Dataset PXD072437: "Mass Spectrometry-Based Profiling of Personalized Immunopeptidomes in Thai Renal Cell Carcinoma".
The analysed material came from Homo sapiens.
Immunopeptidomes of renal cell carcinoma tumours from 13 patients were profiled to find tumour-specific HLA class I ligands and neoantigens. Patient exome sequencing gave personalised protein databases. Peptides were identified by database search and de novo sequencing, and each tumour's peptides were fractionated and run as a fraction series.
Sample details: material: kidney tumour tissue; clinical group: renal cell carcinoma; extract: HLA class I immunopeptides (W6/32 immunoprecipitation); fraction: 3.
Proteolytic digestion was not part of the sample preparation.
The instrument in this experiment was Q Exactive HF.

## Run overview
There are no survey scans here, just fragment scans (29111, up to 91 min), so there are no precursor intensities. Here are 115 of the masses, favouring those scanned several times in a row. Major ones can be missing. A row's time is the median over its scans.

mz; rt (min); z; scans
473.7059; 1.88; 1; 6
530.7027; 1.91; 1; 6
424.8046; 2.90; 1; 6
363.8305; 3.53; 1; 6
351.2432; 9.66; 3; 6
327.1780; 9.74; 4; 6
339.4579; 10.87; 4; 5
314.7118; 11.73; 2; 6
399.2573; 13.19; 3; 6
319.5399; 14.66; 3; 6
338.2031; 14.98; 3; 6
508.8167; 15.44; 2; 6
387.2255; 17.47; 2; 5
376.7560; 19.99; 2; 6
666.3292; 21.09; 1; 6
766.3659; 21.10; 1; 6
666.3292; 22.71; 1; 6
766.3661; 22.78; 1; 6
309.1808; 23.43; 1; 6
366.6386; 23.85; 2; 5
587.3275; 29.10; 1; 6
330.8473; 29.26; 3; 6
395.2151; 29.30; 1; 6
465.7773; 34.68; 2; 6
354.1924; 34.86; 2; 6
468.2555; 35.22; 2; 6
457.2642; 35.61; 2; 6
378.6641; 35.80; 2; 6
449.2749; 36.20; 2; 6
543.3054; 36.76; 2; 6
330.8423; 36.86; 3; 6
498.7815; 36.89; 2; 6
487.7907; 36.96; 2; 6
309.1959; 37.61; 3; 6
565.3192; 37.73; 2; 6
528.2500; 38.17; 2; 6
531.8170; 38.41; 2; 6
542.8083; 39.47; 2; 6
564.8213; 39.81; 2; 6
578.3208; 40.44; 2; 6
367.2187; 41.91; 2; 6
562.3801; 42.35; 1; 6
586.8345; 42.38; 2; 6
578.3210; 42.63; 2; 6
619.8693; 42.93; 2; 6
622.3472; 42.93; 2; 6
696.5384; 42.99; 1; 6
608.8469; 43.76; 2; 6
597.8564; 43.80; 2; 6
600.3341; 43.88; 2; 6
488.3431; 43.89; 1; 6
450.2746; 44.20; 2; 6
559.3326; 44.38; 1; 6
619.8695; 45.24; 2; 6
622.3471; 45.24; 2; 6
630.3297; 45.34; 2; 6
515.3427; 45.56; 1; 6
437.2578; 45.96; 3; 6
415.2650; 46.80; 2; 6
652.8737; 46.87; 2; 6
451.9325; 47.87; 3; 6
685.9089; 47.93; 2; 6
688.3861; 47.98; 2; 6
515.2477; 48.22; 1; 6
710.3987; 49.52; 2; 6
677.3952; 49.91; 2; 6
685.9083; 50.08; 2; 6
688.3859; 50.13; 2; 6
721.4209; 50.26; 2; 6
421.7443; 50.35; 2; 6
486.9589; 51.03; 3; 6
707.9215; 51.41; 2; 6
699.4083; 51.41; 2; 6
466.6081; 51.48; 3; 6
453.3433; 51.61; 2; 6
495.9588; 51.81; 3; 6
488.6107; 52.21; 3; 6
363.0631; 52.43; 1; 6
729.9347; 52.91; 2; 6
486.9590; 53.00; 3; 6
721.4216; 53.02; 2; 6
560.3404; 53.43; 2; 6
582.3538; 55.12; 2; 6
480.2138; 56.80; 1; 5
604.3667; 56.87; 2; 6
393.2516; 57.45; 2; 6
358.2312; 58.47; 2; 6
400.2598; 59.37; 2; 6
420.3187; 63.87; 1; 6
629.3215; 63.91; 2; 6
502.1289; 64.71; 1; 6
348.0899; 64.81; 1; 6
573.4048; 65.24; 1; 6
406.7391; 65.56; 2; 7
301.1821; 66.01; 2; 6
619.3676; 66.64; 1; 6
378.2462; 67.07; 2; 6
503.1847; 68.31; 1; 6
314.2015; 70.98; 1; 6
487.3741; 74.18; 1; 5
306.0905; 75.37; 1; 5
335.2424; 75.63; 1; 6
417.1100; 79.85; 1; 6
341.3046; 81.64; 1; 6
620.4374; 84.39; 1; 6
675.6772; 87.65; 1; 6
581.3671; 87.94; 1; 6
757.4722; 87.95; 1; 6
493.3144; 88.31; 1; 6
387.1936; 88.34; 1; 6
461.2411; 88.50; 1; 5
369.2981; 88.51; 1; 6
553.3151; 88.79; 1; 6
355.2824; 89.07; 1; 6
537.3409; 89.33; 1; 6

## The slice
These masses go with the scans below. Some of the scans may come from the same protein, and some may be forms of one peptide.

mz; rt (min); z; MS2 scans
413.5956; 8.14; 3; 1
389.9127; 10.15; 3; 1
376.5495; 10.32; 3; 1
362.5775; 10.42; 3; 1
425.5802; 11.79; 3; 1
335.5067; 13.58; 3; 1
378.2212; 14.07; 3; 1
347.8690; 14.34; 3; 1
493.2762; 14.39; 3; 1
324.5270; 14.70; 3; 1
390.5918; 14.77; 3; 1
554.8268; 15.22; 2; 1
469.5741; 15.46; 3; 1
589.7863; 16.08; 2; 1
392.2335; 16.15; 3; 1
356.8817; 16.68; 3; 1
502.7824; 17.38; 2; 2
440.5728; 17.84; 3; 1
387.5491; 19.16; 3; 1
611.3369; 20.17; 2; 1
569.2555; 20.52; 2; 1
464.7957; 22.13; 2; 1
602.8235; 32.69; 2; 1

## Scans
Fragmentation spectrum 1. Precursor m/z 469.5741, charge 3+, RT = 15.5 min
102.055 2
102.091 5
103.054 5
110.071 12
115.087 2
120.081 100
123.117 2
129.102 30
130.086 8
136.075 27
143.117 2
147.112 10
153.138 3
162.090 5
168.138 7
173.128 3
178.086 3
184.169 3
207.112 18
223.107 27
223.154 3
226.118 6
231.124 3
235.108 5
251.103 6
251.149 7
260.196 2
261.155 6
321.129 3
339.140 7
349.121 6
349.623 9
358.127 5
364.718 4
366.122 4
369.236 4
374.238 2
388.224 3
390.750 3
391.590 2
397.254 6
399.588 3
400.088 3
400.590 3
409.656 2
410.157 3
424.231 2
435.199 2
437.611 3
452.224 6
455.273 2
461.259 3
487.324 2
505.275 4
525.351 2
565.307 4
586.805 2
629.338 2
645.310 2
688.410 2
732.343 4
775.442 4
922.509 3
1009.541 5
Explained peaks:
110.071	imm(H)
120.081	imm(F)
129.102	y1-18
130.086	y1-17
136.075	imm(Y)
147.112	y1
207.112	a2
223.107	internal SY-28
223.154	internal HL-28
235.108	b2
251.103	internal SY
251.149	internal HL
260.196	y2
388.224	y6(2+)
397.254	y3
505.275	y8(2+)
525.351	y4
586.805	y9(2+)
688.410	y5
775.442	y6
922.509	y7
1009.541	y8
Likeliest peptide: FSYSFSYKHLK (very strong, 99%)
Source protein: ATP synthase F(0) complex subunit f, mitochondrial (ATP5MF, P56134)

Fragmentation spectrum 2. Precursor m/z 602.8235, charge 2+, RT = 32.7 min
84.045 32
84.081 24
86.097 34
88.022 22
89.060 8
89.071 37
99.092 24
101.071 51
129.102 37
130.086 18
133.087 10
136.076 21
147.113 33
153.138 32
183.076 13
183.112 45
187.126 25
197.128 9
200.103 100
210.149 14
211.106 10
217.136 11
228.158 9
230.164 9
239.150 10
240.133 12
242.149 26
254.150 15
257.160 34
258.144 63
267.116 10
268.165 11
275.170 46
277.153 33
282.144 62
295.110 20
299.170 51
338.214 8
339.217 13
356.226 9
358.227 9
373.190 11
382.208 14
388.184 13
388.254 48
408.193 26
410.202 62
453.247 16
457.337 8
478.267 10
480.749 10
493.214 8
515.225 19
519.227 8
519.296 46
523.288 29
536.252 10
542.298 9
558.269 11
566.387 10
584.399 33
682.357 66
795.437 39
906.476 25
Explained peaks:
84.045	a1
84.081	imm(K-17)
86.097	imm(L/I)
101.071	imm(Q)
129.102	y1-18
130.086	y1-17
136.076	imm(Y)
147.113	y1
183.112	a2
200.103	internal AQ
211.106	b2
242.149	internal QL
254.150	a3
257.160	y2-18
258.144	y2-17
267.116	internal YM-28
275.170	y2
277.153	internal LY
282.144	b3
295.110	internal YM
299.170	internal VAQ
373.190	internal MIQ
382.208	a4
388.254	y3
408.193	internal LYM
410.202	b4
519.296	y4
523.288	b5
536.252	internal QLYM
682.357	y5
795.437	y6
906.476	y7-17
Likeliest peptide: (pyro)-QVAQLYMIQK (very strong, 99%)
Source protein: Membrane-associated phosphatidylinositol transfer protein 1 (PITPNM1, O00562)

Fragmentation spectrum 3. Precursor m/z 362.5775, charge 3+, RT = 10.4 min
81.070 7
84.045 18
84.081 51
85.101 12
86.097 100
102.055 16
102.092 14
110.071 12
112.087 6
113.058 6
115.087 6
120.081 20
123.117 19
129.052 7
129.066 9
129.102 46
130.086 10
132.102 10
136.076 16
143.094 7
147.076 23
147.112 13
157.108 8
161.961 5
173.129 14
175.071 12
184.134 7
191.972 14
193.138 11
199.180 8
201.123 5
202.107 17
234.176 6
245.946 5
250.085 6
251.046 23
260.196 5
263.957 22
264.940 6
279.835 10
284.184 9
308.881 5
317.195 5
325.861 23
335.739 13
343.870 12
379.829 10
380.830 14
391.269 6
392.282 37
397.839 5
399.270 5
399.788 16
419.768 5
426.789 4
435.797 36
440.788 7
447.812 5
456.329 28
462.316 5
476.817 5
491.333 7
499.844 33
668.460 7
Explained peaks:
84.081	imm(K-17)
86.097	imm(L/I)
112.087	imm(R-17)
129.102	y1-18
130.086	y1-17
147.076	a2
147.112	y1
175.071	b2
391.269	y6-17(2+)
399.270	y3-17
399.788	y6(2+)
447.812	y7-17(2+)
456.329	y7(2+)
491.333	y8-17(2+)
499.844	y8(2+)
668.460	y5-17
Likeliest peptide: SSLLLRIRK (moderate, 80%)
Source protein: General transcription factor 3C polypeptide 5 (GTF3C5, Q9Y5Q8), if the peptide is right

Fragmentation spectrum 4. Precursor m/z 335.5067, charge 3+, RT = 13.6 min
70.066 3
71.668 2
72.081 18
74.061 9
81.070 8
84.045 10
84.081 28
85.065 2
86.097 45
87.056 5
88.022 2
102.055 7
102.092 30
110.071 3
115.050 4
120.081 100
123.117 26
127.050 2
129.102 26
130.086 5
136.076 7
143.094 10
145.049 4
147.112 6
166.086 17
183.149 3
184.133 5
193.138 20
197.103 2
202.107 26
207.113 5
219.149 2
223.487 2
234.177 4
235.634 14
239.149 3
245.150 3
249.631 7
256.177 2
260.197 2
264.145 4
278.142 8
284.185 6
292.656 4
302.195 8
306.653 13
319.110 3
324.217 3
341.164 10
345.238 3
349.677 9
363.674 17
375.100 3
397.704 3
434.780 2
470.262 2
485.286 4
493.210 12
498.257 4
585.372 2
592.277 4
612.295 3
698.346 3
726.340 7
Explained peaks:
86.097	imm(L/I)
87.056	imm(N)
110.071	imm(H)
120.081	imm(F)
166.086	y1
197.103	b2-17
249.631	b4(2+)
278.142	b5(2+)
306.653	b6(2+)
363.674	b7(2+)
470.262	a4
498.257	b4
612.295	b6
698.346	a7
726.340	b7
Likeliest peptide: GRFHGGNLF (very strong, 99%)
Source protein: FAD-linked sulfhydryl oxidase ALR (GFER, P55789)

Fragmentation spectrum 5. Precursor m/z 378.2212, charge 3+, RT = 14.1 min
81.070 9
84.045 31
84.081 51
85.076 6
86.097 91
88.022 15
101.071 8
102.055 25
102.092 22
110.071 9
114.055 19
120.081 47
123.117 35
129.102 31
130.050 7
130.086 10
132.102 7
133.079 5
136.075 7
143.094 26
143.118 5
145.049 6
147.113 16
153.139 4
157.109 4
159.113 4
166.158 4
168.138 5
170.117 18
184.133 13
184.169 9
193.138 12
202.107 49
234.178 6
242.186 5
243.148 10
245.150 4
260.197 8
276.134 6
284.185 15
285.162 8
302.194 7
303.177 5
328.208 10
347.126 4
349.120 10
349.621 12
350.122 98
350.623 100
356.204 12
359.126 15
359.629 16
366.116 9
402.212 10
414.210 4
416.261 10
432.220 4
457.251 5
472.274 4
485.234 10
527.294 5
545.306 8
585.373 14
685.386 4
Explained peaks:
84.045	imm(E-18)
84.081	imm(K-17)
86.097	imm(L/I)
101.071	imm(Q)
102.055	imm(E)
120.081	imm(F)
129.102	y1-18
130.086	y1-17
147.113	y1
242.186	y2-18
260.197	y2
285.162	b2
328.208	a3
356.204	b3
Likeliest peptide: RQAEFQILK (very strong, 99%)
Source protein: MORC family CW-type zinc finger protein 4 (MORC4, Q8TE76)

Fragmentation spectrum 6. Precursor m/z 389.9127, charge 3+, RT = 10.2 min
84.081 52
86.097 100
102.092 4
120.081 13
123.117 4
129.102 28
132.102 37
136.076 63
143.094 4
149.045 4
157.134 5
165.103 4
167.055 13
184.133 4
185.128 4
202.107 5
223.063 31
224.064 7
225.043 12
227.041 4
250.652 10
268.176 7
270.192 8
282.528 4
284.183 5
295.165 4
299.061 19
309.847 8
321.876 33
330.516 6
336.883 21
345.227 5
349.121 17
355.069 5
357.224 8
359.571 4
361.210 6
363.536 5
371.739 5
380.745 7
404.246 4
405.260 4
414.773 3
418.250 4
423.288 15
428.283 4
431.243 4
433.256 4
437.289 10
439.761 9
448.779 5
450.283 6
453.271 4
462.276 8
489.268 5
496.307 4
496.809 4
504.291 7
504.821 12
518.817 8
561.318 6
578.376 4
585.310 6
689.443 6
Explained peaks:
84.081	imm(K-17)
86.097	imm(L/I)
132.102	y1
136.076	imm(Y)
270.192	b2
295.165	y2
345.227	b5(2+)
371.739	b6-18(2+)
380.745	b6(2+)
405.260	a3
428.283	b7-18(2+)
433.256	b3
437.289	b7(2+)
518.817	b8(2+)
689.443	b5
Likeliest peptide: RLYKKALYL (very strong, 99%)
Source protein: Ceruloplasmin (CP, P00450)

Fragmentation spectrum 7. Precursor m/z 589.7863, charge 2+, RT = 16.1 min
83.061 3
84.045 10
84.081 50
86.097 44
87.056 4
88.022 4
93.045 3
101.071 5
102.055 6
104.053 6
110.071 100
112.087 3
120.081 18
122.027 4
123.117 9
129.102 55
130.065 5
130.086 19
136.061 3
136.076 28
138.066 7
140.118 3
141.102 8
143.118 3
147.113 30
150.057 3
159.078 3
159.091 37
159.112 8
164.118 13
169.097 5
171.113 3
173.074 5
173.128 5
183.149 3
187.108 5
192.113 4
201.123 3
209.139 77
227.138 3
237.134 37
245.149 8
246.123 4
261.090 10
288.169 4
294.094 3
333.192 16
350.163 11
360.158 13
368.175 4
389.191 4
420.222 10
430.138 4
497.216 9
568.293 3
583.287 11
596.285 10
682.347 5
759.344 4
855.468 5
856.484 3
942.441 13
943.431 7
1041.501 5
Explained peaks:
84.045	imm(E-18)
84.081	imm(K-17)
102.055	imm(E)
104.053	imm(M)
110.071	imm(H)
129.102	y1-18
130.086	y1-17
136.076	imm(Y)
147.113	y1
159.091	imm(W)
209.139	a2
237.134	b2
261.090	internal ME
333.192	y2
350.163	b3-18
360.158	internal VME
368.175	b3
420.222	y3
497.216	b4
568.293	a5
583.287	y4
596.285	b5
682.347	y5
759.344	b6
942.441	y7
943.431	y7 isotope
1041.501	y8
Likeliest peptide: HVMEVYSWK (very strong, 99%)
Source protein: Cytoplasmic FMR1-interacting protein 1 (CYFIP1, Q7L576) (or a close relative)

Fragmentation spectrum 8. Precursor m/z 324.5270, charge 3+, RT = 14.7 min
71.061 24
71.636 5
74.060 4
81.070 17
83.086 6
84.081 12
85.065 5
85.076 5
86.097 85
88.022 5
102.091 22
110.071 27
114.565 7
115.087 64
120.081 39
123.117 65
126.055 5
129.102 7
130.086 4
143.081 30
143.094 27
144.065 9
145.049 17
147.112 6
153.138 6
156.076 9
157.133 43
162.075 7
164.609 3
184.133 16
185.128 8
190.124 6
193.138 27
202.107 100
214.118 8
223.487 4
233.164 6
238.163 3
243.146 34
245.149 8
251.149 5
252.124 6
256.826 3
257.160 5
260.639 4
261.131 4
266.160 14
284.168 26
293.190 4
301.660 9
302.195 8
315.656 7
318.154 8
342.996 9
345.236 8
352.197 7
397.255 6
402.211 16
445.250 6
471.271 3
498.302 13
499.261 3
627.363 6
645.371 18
Explained peaks:
74.060	y1(2+)
84.081	imm(K-17)
86.097	imm(L/I)
110.071	imm(H)
115.087	a2
120.081	imm(F)
129.102	y1-18
130.086	y1-17
143.081	b2
147.112	y1
214.118	b3
266.160	y2-18
284.168	y2
352.197	internal TIH
397.255	y3
498.302	y4
499.261	internal FTIH
627.363	y5-18
645.371	y5
Likeliest peptide: AAALFTIHK (very strong, 99%)
Source protein: Nck-associated protein 1 (NCKAP1, Q9Y2A7)

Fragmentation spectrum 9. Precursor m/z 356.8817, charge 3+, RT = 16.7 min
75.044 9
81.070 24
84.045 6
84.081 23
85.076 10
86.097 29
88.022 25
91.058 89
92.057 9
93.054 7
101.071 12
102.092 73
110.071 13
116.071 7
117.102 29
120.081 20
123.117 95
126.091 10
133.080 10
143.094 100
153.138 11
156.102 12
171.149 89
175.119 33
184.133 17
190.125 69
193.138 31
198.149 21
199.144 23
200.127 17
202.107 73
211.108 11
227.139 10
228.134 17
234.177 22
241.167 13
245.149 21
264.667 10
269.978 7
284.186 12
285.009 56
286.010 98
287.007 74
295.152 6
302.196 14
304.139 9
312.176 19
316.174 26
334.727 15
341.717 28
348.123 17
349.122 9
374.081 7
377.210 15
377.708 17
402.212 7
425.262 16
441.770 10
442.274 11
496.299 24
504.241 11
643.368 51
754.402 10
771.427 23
Explained peaks:
84.045	imm(Q-17)
86.097	imm(L/I)
101.071	imm(Q)
110.071	imm(H)
120.081	imm(F)
171.149	a2
175.119	y1
199.144	b2
295.152	y2-17
312.176	y2
425.262	y3
496.299	y4
643.368	y5
754.402	y6-17
771.427	y6
Likeliest peptide: VVVQFAIHR (very strong, 99%)
Source protein: Phosphatidylserine lipase ABHD16A (ABHD16A, O95870)

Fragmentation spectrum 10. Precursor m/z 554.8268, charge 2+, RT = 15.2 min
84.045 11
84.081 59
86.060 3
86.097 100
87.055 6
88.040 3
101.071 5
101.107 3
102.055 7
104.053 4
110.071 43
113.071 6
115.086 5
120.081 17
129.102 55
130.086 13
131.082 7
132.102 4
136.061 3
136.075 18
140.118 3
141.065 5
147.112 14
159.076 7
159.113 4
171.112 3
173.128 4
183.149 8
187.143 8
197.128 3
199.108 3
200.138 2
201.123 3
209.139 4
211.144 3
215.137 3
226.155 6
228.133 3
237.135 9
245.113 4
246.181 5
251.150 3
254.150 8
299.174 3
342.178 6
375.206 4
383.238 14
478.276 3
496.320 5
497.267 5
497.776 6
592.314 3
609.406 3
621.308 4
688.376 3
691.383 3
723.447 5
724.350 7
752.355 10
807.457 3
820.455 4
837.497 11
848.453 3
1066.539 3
Explained peaks:
84.081	imm(K-17)
86.097	imm(L/I)
87.055	imm(N)
101.107	imm(K)
110.071	imm(H)
129.102	y1-18
130.086	y1-17
131.082	a2
141.065	b2-18
147.112	y1
159.076	b2
187.143	internal TI-28
197.128	internal TI-18
200.138	internal IN-28
209.139	internal HV-28
215.137	internal TI
228.133	internal IN
237.135	internal HV
246.181	y2
251.150	internal IH
254.150	b3-18
342.178	internal INN
383.238	y3
478.276	internal NLIH
496.320	y4
609.406	y5
723.447	y6
820.455	y7-17
837.497	y7
Likeliest peptide: GTINNLIHVK (very strong, 99%)
Source protein: 5'-AMP-activated protein kinase subunit beta-2 (PRKAB2, O43741)

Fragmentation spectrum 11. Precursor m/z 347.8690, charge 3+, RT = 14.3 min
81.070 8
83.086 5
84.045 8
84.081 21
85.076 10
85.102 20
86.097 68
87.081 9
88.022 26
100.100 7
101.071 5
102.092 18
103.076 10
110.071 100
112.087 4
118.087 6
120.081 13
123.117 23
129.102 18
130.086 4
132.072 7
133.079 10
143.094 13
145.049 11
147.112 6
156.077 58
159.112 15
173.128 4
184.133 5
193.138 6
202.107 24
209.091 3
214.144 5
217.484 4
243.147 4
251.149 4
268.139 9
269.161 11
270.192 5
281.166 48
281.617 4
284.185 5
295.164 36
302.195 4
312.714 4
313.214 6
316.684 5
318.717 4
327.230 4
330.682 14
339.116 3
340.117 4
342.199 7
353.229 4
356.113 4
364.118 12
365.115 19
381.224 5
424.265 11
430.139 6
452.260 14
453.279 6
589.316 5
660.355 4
Explained peaks:
84.045	a1
86.097	imm(L/I)
101.071	imm(Q)
110.071	imm(H)
112.087	imm(R-17)
156.077	y1
251.149	y2-18
268.139	b2
269.161	y2
270.192	internal RL
295.164	b5(2+)
330.682	b6(2+)
342.199	p-17(3+)
353.229	a3
381.224	b3
424.265	a4
452.260	b4
453.279	y4
589.316	b5
660.355	b6
Likeliest peptide: (pyro)-QRLAHALLH (very strong, 99%)
Source protein: Rab3 GTPase-activating protein non-catalytic subunit (RAB3GAP2, Q9H2M9)

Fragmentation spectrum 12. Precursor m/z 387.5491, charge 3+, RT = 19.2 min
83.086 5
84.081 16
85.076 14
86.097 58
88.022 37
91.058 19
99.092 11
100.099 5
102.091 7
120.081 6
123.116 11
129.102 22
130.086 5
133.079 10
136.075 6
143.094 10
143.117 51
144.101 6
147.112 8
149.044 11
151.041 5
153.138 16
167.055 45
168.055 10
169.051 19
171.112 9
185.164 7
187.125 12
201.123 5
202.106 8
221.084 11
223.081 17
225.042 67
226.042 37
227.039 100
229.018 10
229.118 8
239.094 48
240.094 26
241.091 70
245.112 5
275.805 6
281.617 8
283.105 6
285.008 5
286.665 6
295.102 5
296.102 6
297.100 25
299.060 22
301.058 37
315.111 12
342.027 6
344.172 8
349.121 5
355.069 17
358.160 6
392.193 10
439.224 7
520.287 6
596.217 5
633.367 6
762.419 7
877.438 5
Explained peaks:
84.081	imm(K-17)
86.097	imm(L/I)
129.102	y1-18
130.086	y1-17
143.117	a2
147.112	y1
171.112	b2
392.193	y3
439.224	y7(2+)
520.287	y4
633.367	y5
762.419	y6
877.438	y7
Likeliest peptide: AVLDELKNMK (very strong, 99%)
Source protein: Cytoplasmic FMR1-interacting protein 1 (CYFIP1, Q7L576) (or a close relative)

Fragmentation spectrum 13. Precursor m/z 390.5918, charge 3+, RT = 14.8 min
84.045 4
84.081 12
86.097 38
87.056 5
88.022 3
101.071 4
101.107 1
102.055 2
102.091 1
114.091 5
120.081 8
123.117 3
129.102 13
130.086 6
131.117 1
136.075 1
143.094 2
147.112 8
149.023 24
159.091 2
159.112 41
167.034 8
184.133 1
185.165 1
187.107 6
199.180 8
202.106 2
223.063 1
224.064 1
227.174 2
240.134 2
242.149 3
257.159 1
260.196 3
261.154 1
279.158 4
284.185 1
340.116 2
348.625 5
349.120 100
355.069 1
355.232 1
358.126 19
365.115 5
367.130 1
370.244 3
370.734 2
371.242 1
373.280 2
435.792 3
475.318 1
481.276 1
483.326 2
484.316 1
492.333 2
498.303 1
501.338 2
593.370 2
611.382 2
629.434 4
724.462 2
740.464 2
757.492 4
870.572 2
Explained peaks:
84.045	imm(Q-17)
84.081	imm(K-17)
86.097	imm(L/I)
101.071	imm(Q)
101.107	imm(K)
129.102	y1-18
130.086	y1-17
147.112	y1
159.112	a2
187.107	b2
260.196	y2
355.232	internal LLQ
370.244	internal LQK
370.734	y6-17(2+)
371.242	y6-17(2+) isotope
373.280	y3
435.792	y7(2+)
483.326	y4-18
484.316	y4-17
492.333	y8(2+)
498.303	internal LQKQ
501.338	y4
629.434	y5
740.464	y6-17
757.492	y6
870.572	y7
Likeliest peptide: SVLLQKQILK (very strong, 99%)
Source protein: Importin-8 (IPO8, O15397)

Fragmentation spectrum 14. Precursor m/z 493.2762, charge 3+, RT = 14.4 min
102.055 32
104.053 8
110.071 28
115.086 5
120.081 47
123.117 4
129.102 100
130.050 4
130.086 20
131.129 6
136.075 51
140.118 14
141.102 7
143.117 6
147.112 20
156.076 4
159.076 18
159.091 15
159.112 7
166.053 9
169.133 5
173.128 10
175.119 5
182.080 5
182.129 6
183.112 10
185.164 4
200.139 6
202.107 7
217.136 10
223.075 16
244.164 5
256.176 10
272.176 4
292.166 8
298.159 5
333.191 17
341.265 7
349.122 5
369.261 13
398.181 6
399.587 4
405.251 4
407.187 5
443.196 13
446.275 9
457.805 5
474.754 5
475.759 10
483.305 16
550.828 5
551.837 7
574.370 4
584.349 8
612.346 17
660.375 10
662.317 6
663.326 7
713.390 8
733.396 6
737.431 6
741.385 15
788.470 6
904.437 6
Explained peaks:
102.055	imm(E)
120.081	b2-17(2+)
129.102	y1-18
130.086	y1-17
136.075	imm(Y)
147.112	y1
159.091	imm(W)
256.176	b2
298.159	b5-17(2+)
333.191	y2
341.265	a3
369.261	b3
405.251	internal YKI
446.275	y3
483.305	b4
574.370	y4
584.349	a5
612.346	b5
713.390	a6
737.431	y5
741.385	b6
Likeliest peptide: RVINEEYKIWK (very strong, 99%)
Source protein: Histone-binding protein RBBP4 (RBBP4, Q09028) (or a close relative)

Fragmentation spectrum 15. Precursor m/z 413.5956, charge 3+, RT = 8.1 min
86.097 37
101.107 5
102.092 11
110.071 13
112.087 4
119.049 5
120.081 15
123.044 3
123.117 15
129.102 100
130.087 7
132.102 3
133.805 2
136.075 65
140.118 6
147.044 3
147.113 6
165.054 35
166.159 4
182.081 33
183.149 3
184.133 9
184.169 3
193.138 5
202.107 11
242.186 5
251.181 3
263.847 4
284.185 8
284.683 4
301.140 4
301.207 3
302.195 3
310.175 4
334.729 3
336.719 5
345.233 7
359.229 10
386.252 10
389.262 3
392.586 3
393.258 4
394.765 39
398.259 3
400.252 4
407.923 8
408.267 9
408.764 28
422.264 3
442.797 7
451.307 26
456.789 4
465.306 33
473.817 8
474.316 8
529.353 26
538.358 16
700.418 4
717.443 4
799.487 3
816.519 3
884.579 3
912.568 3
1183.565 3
Explained peaks:
86.097	imm(L/I)
101.107	imm(K)
112.087	imm(R-17)
136.075	imm(Y)
182.081	y1
310.175	y2
359.229	b5(2+)
400.252	b6-17(2+)
407.923	p-17(3+)
408.764	b6(2+)
456.789	b7-17(2+)
465.306	b7(2+)
529.353	b8(2+)
700.418	b5-17
799.487	b6-17
816.519	b6
912.568	b7-17
Likeliest peptide: RRKLYVLKY (very strong, 98%)
Source protein: BLOC-3 complex member HPS1 (HPS1, Q92902)

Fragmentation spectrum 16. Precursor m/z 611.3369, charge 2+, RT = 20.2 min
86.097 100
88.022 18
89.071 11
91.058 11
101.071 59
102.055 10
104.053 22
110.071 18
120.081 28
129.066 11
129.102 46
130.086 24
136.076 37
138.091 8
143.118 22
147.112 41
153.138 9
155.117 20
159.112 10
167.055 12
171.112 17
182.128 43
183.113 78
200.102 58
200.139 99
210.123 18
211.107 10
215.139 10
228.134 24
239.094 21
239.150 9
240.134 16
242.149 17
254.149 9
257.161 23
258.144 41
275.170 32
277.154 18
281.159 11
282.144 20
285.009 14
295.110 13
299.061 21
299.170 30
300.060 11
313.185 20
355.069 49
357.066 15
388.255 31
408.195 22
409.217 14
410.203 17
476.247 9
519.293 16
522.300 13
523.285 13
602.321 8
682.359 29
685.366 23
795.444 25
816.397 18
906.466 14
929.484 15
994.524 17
Against scan 2, the neutral mass is about 17.03 Da heavier. The peaks in common include scan 2's y1, y2, y3, y4, y5 and y6. Moved by the same mass: scan 2's b2 to 228.134, b3 to 299.170.
Explained peaks:
86.097	imm(L/I)
101.071	a1
104.053	imm(M)
129.102	y1-18
130.086	y1-17
136.076	imm(Y)
143.118	internal VA-28
147.112	y1
171.112	internal VA
200.102	internal AQ
200.139	a2
210.123	b2-18
211.107	b2-17
228.134	b2
242.149	internal QL
257.161	y2-18
258.144	y2-17
275.170	y2
277.154	internal LY
281.159	b3-18
282.144	b3-17
295.110	internal YM
299.170	b3
313.185	internal AQL
388.255	y3
408.195	internal LYM
409.217	b4-18
410.203	b4-17
476.247	internal AQLY
519.293	y4
522.300	b5-18
523.285	b5-17
602.321	p-18(2+)
682.359	y5
685.366	b6-18
795.444	y6
816.397	b7-18
906.466	y7-17
929.484	b8-18
994.524	y8
Likeliest peptide: QVAQLYMIQK (very strong, 99%)
Source protein: Membrane-associated phosphatidylinositol transfer protein 1 (PITPNM1, O00562)

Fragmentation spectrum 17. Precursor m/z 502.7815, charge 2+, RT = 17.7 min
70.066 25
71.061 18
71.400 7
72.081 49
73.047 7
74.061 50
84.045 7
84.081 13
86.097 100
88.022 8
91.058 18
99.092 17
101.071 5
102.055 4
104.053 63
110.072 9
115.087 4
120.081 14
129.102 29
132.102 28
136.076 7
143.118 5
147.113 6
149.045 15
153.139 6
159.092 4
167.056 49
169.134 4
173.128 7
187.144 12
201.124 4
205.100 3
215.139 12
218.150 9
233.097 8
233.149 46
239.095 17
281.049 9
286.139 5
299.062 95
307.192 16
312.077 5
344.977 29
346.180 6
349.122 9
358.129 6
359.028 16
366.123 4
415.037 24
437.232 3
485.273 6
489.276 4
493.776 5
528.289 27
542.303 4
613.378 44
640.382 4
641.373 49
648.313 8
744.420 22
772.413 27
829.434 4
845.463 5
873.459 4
Explained peaks:
72.081	imm(V)
74.061	imm(T)
86.097	imm(L/I)
104.053	imm(M)
132.102	y1
143.118	a2
215.139	y2-18
233.149	y2
346.180	y3-18
437.232	b8(2+)
493.776	p-18(2+)
528.289	b5
613.378	a6
641.373	b6
744.420	a7
772.413	b7
845.463	a8
873.459	b8
Likeliest peptide: VARSNIMTL (very strong, 98%)
Source protein: Transportin-2 (TNPO2, O14787)

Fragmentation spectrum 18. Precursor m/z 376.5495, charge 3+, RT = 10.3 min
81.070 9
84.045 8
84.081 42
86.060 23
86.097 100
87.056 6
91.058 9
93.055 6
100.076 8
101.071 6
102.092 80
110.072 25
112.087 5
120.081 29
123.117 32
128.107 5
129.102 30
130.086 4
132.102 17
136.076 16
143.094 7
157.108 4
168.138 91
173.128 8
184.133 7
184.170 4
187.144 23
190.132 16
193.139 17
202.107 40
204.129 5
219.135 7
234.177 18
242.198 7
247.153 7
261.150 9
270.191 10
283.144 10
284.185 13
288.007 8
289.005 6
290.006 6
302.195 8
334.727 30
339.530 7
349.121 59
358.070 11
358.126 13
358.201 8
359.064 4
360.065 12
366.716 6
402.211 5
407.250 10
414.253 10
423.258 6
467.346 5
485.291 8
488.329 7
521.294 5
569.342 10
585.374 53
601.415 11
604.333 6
Explained peaks:
84.081	imm(K-17)
86.097	imm(L/I)
87.056	imm(N)
110.072	imm(H)
112.087	imm(R-17)
132.102	y1
204.129	b3(2+)
219.135	y2
242.198	a2
261.150	b4(2+)
270.191	b2
407.250	b3
521.294	b4
604.333	b5-64
Likeliest peptide: RLHNM(ox)KLSI (very strong, 99%)
Source protein: Spatacsin (SPG11, Q96JI7)

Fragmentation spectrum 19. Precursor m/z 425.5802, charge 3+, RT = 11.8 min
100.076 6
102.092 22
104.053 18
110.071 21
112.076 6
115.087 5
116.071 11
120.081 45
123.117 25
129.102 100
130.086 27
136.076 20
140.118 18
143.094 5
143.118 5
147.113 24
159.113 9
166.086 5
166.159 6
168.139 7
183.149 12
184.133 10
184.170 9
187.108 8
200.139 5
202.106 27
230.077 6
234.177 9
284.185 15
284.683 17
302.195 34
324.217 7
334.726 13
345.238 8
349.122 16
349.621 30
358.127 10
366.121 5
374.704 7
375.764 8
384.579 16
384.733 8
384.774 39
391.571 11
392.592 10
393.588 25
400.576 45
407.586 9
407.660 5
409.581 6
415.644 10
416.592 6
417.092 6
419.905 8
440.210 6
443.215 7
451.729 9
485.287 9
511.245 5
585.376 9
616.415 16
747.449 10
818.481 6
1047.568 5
Explained peaks:
104.053	imm(M)
129.102	y1-18
130.086	y1-17
147.113	y1
419.905	p-17(3+)
440.210	b4-17
443.215	b8-17(2+)
451.729	b8(2+)
511.245	b5-17
616.415	y5
747.449	y6
818.481	y7
1047.568	y9
Likeliest peptide: KVDNAMSRLLK (very strong, 99%)
Source protein: Retinoblastoma-associated protein (RB1, P06400)

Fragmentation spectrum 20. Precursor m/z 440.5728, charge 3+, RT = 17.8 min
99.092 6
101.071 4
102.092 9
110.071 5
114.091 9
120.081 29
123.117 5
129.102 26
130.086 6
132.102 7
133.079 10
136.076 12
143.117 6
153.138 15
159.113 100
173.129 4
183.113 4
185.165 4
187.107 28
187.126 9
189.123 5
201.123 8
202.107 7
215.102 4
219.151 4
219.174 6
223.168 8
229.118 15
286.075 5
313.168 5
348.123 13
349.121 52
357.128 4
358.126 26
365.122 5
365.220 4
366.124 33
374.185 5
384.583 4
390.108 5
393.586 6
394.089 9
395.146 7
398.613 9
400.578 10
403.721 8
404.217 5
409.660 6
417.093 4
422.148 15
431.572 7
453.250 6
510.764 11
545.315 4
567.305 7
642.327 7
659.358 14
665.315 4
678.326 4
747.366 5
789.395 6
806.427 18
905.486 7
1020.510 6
Explained peaks:
101.071	imm(Q)
120.081	imm(F)
129.102	y1-18
130.086	y1-17
159.113	a2
187.107	b2
403.721	y6(2+)
404.217	y6(2+) isotope
453.250	y7(2+)
510.764	y8(2+)
545.315	y4
567.305	y9(2+)
642.327	y5-17
659.358	y5
789.395	y6-17
806.427	y6
905.486	y7
Likeliest peptide: SVIDVFNQRNK (very strong, 99%)
Source protein: Cytoplasmic dynein 2 heavy chain 1 (DYNC2H1, Q8NCM8)

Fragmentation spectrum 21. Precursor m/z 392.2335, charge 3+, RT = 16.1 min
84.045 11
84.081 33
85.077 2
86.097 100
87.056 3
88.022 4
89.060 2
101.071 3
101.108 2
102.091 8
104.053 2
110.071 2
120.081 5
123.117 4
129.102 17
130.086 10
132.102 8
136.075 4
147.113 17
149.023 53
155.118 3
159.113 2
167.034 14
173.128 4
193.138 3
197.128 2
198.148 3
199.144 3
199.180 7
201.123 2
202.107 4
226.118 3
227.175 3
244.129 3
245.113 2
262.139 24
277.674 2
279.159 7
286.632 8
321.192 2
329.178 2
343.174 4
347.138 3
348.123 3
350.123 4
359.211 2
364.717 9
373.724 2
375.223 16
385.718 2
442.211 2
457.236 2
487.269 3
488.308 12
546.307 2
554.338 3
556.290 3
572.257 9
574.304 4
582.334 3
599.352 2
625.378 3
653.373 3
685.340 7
Explained peaks:
84.081	imm(K-17)
86.097	imm(L/I)
101.108	a1
104.053	imm(M)
129.102	y1-18
130.086	y1-17
147.113	y1
173.128	internal SL-28
199.180	internal LL-28
201.123	internal SL
227.175	internal LL
244.129	y2-18
245.113	y2-17
262.139	y2
329.178	internal AGSL
347.138	internal MAGS
359.211	b3
375.223	y3
487.269	b5
488.308	y4
546.307	a6
556.290	b6-18
574.304	b6
Likeliest peptide: KVMAGSLLLDK (very strong, 99%)
Source protein: Cytoplasmic FMR1-interacting protein 1 (CYFIP1, Q7L576)

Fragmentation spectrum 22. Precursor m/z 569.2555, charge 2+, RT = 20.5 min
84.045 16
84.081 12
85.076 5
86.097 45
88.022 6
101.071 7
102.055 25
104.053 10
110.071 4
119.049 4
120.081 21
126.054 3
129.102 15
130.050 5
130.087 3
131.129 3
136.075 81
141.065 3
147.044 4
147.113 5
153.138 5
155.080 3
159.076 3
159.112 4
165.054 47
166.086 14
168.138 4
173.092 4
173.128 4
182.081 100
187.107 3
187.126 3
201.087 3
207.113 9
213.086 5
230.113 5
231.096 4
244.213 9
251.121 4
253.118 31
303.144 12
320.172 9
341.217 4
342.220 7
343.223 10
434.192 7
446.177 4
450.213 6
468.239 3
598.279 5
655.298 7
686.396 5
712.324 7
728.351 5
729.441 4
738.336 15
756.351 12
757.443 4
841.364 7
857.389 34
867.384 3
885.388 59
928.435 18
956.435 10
Explained peaks:
84.045	imm(E-18)
102.055	imm(E)
104.053	imm(M)
120.081	imm(F)
136.075	imm(Y)
141.065	internal GT-18
159.076	internal GT
173.092	internal EA-28
182.081	y1
201.087	internal EA
213.086	internal TE-18
231.096	internal TE
253.118	y2
303.144	b2-17
320.172	b2
434.192	b7-18(2+)
450.213	b3-17
598.279	b4
655.298	b5
728.351	a6
738.336	b6-18
756.351	b6
857.389	a7
867.384	b7-18
885.388	b7
928.435	a8
956.435	b8
Likeliest peptide: YRFMGTEAY (very strong, 99%)
Source protein: Amino acid transporter heavy chain SLC3A1 (SLC3A1, Q07837)

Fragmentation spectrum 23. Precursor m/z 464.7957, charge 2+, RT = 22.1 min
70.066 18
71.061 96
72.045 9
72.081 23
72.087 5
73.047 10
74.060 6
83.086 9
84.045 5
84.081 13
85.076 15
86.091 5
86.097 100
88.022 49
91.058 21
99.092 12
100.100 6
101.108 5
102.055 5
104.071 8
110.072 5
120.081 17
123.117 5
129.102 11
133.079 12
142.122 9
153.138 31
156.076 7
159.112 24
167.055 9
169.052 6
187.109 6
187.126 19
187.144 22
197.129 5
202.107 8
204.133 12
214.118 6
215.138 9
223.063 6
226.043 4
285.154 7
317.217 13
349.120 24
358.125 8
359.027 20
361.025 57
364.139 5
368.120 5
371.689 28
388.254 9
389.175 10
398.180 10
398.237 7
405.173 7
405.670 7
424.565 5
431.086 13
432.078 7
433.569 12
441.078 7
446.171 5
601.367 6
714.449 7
Explained peaks:
72.081	imm(V)
74.060	imm(T)
84.081	imm(K-17)
86.097	imm(L/I)
101.108	imm(K)
129.102	y1-18
187.109	y2-17
187.144	a2
197.129	b2-18
204.133	y2
215.138	b2
285.154	internal NVA
317.217	y3
388.254	y4
398.237	internal LNVA
601.367	y6
714.449	y7
Likeliest peptide: LTLNVALGK (very strong, 99%)
Source protein: 2-oxoglutarate and iron-dependent oxygenase domain-containing protein 2 (OGFOD2, Q6N063)

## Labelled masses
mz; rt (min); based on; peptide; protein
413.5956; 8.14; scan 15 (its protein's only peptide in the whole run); RRKLYVLKY; HPS1 (rests on one peptide)
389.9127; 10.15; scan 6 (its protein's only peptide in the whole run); RLYKKALYL; CP (rests on one peptide)
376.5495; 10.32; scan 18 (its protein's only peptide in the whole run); RLHNM(ox)KLSI; SPG11 (rests on one peptide)
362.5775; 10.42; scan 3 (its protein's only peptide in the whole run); SSLLLRIRK (uncertain); GTF3C5, if the peptide is right (rests on one peptide)
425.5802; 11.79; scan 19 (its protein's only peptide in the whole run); KVDNAMSRLLK; RB1 (rests on one peptide)
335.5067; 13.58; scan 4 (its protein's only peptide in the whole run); GRFHGGNLF; GFER (rests on one peptide)
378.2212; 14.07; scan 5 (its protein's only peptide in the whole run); RQAEFQILK; MORC4 (rests on one peptide)
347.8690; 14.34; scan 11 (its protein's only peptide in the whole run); (pyro)-QRLAHALLH; RAB3GAP2 (rests on one peptide)
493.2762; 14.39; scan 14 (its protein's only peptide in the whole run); RVINEEYKIWK; RBBP4 (or a close relative) (rests on one peptide)
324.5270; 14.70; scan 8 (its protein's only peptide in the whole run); AAALFTIHK; NCKAP1 (rests on one peptide)
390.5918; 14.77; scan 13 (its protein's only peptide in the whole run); SVLLQKQILK; IPO8 (rests on one peptide)
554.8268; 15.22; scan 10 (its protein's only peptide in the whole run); GTINNLIHVK; PRKAB2 (rests on one peptide)
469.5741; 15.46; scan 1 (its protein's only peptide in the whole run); FSYSFSYKHLK; ATP5MF (rests on one peptide)
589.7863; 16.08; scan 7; HVMEVYSWK; CYFIP1 (or a close relative)
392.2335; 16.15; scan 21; KVMAGSLLLDK; CYFIP1
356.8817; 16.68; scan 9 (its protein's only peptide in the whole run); VVVQFAIHR; ABHD16A (rests on one peptide)
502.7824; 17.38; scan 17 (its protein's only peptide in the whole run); VARSNIMTL; TNPO2 (rests on one peptide)
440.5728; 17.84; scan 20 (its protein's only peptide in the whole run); SVIDVFNQRNK; DYNC2H1 (rests on one peptide)
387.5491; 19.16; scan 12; AVLDELKNMK; CYFIP1 (or a close relative)
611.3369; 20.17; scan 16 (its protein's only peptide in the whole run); QVAQLYMIQK; PITPNM1 (rests on one peptide)
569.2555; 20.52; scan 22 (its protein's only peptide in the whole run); YRFMGTEAY; SLC3A1 (rests on one peptide)
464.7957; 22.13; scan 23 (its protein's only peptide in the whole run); LTLNVALGK; OGFOD2 (rests on one peptide)
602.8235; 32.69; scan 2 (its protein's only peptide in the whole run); (pyro)-QVAQLYMIQK; PITPNM1 (rests on one peptide)

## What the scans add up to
- Scans 7, 12 and 21: 3 peptides of Cytoplasmic FMR1-interacting protein 1 (CYFIP1, Q7L576). These scans cover residues 169-178, 407-415 and 715-725 of its 1253 residues. 2 of the peptides could also come from a close relative.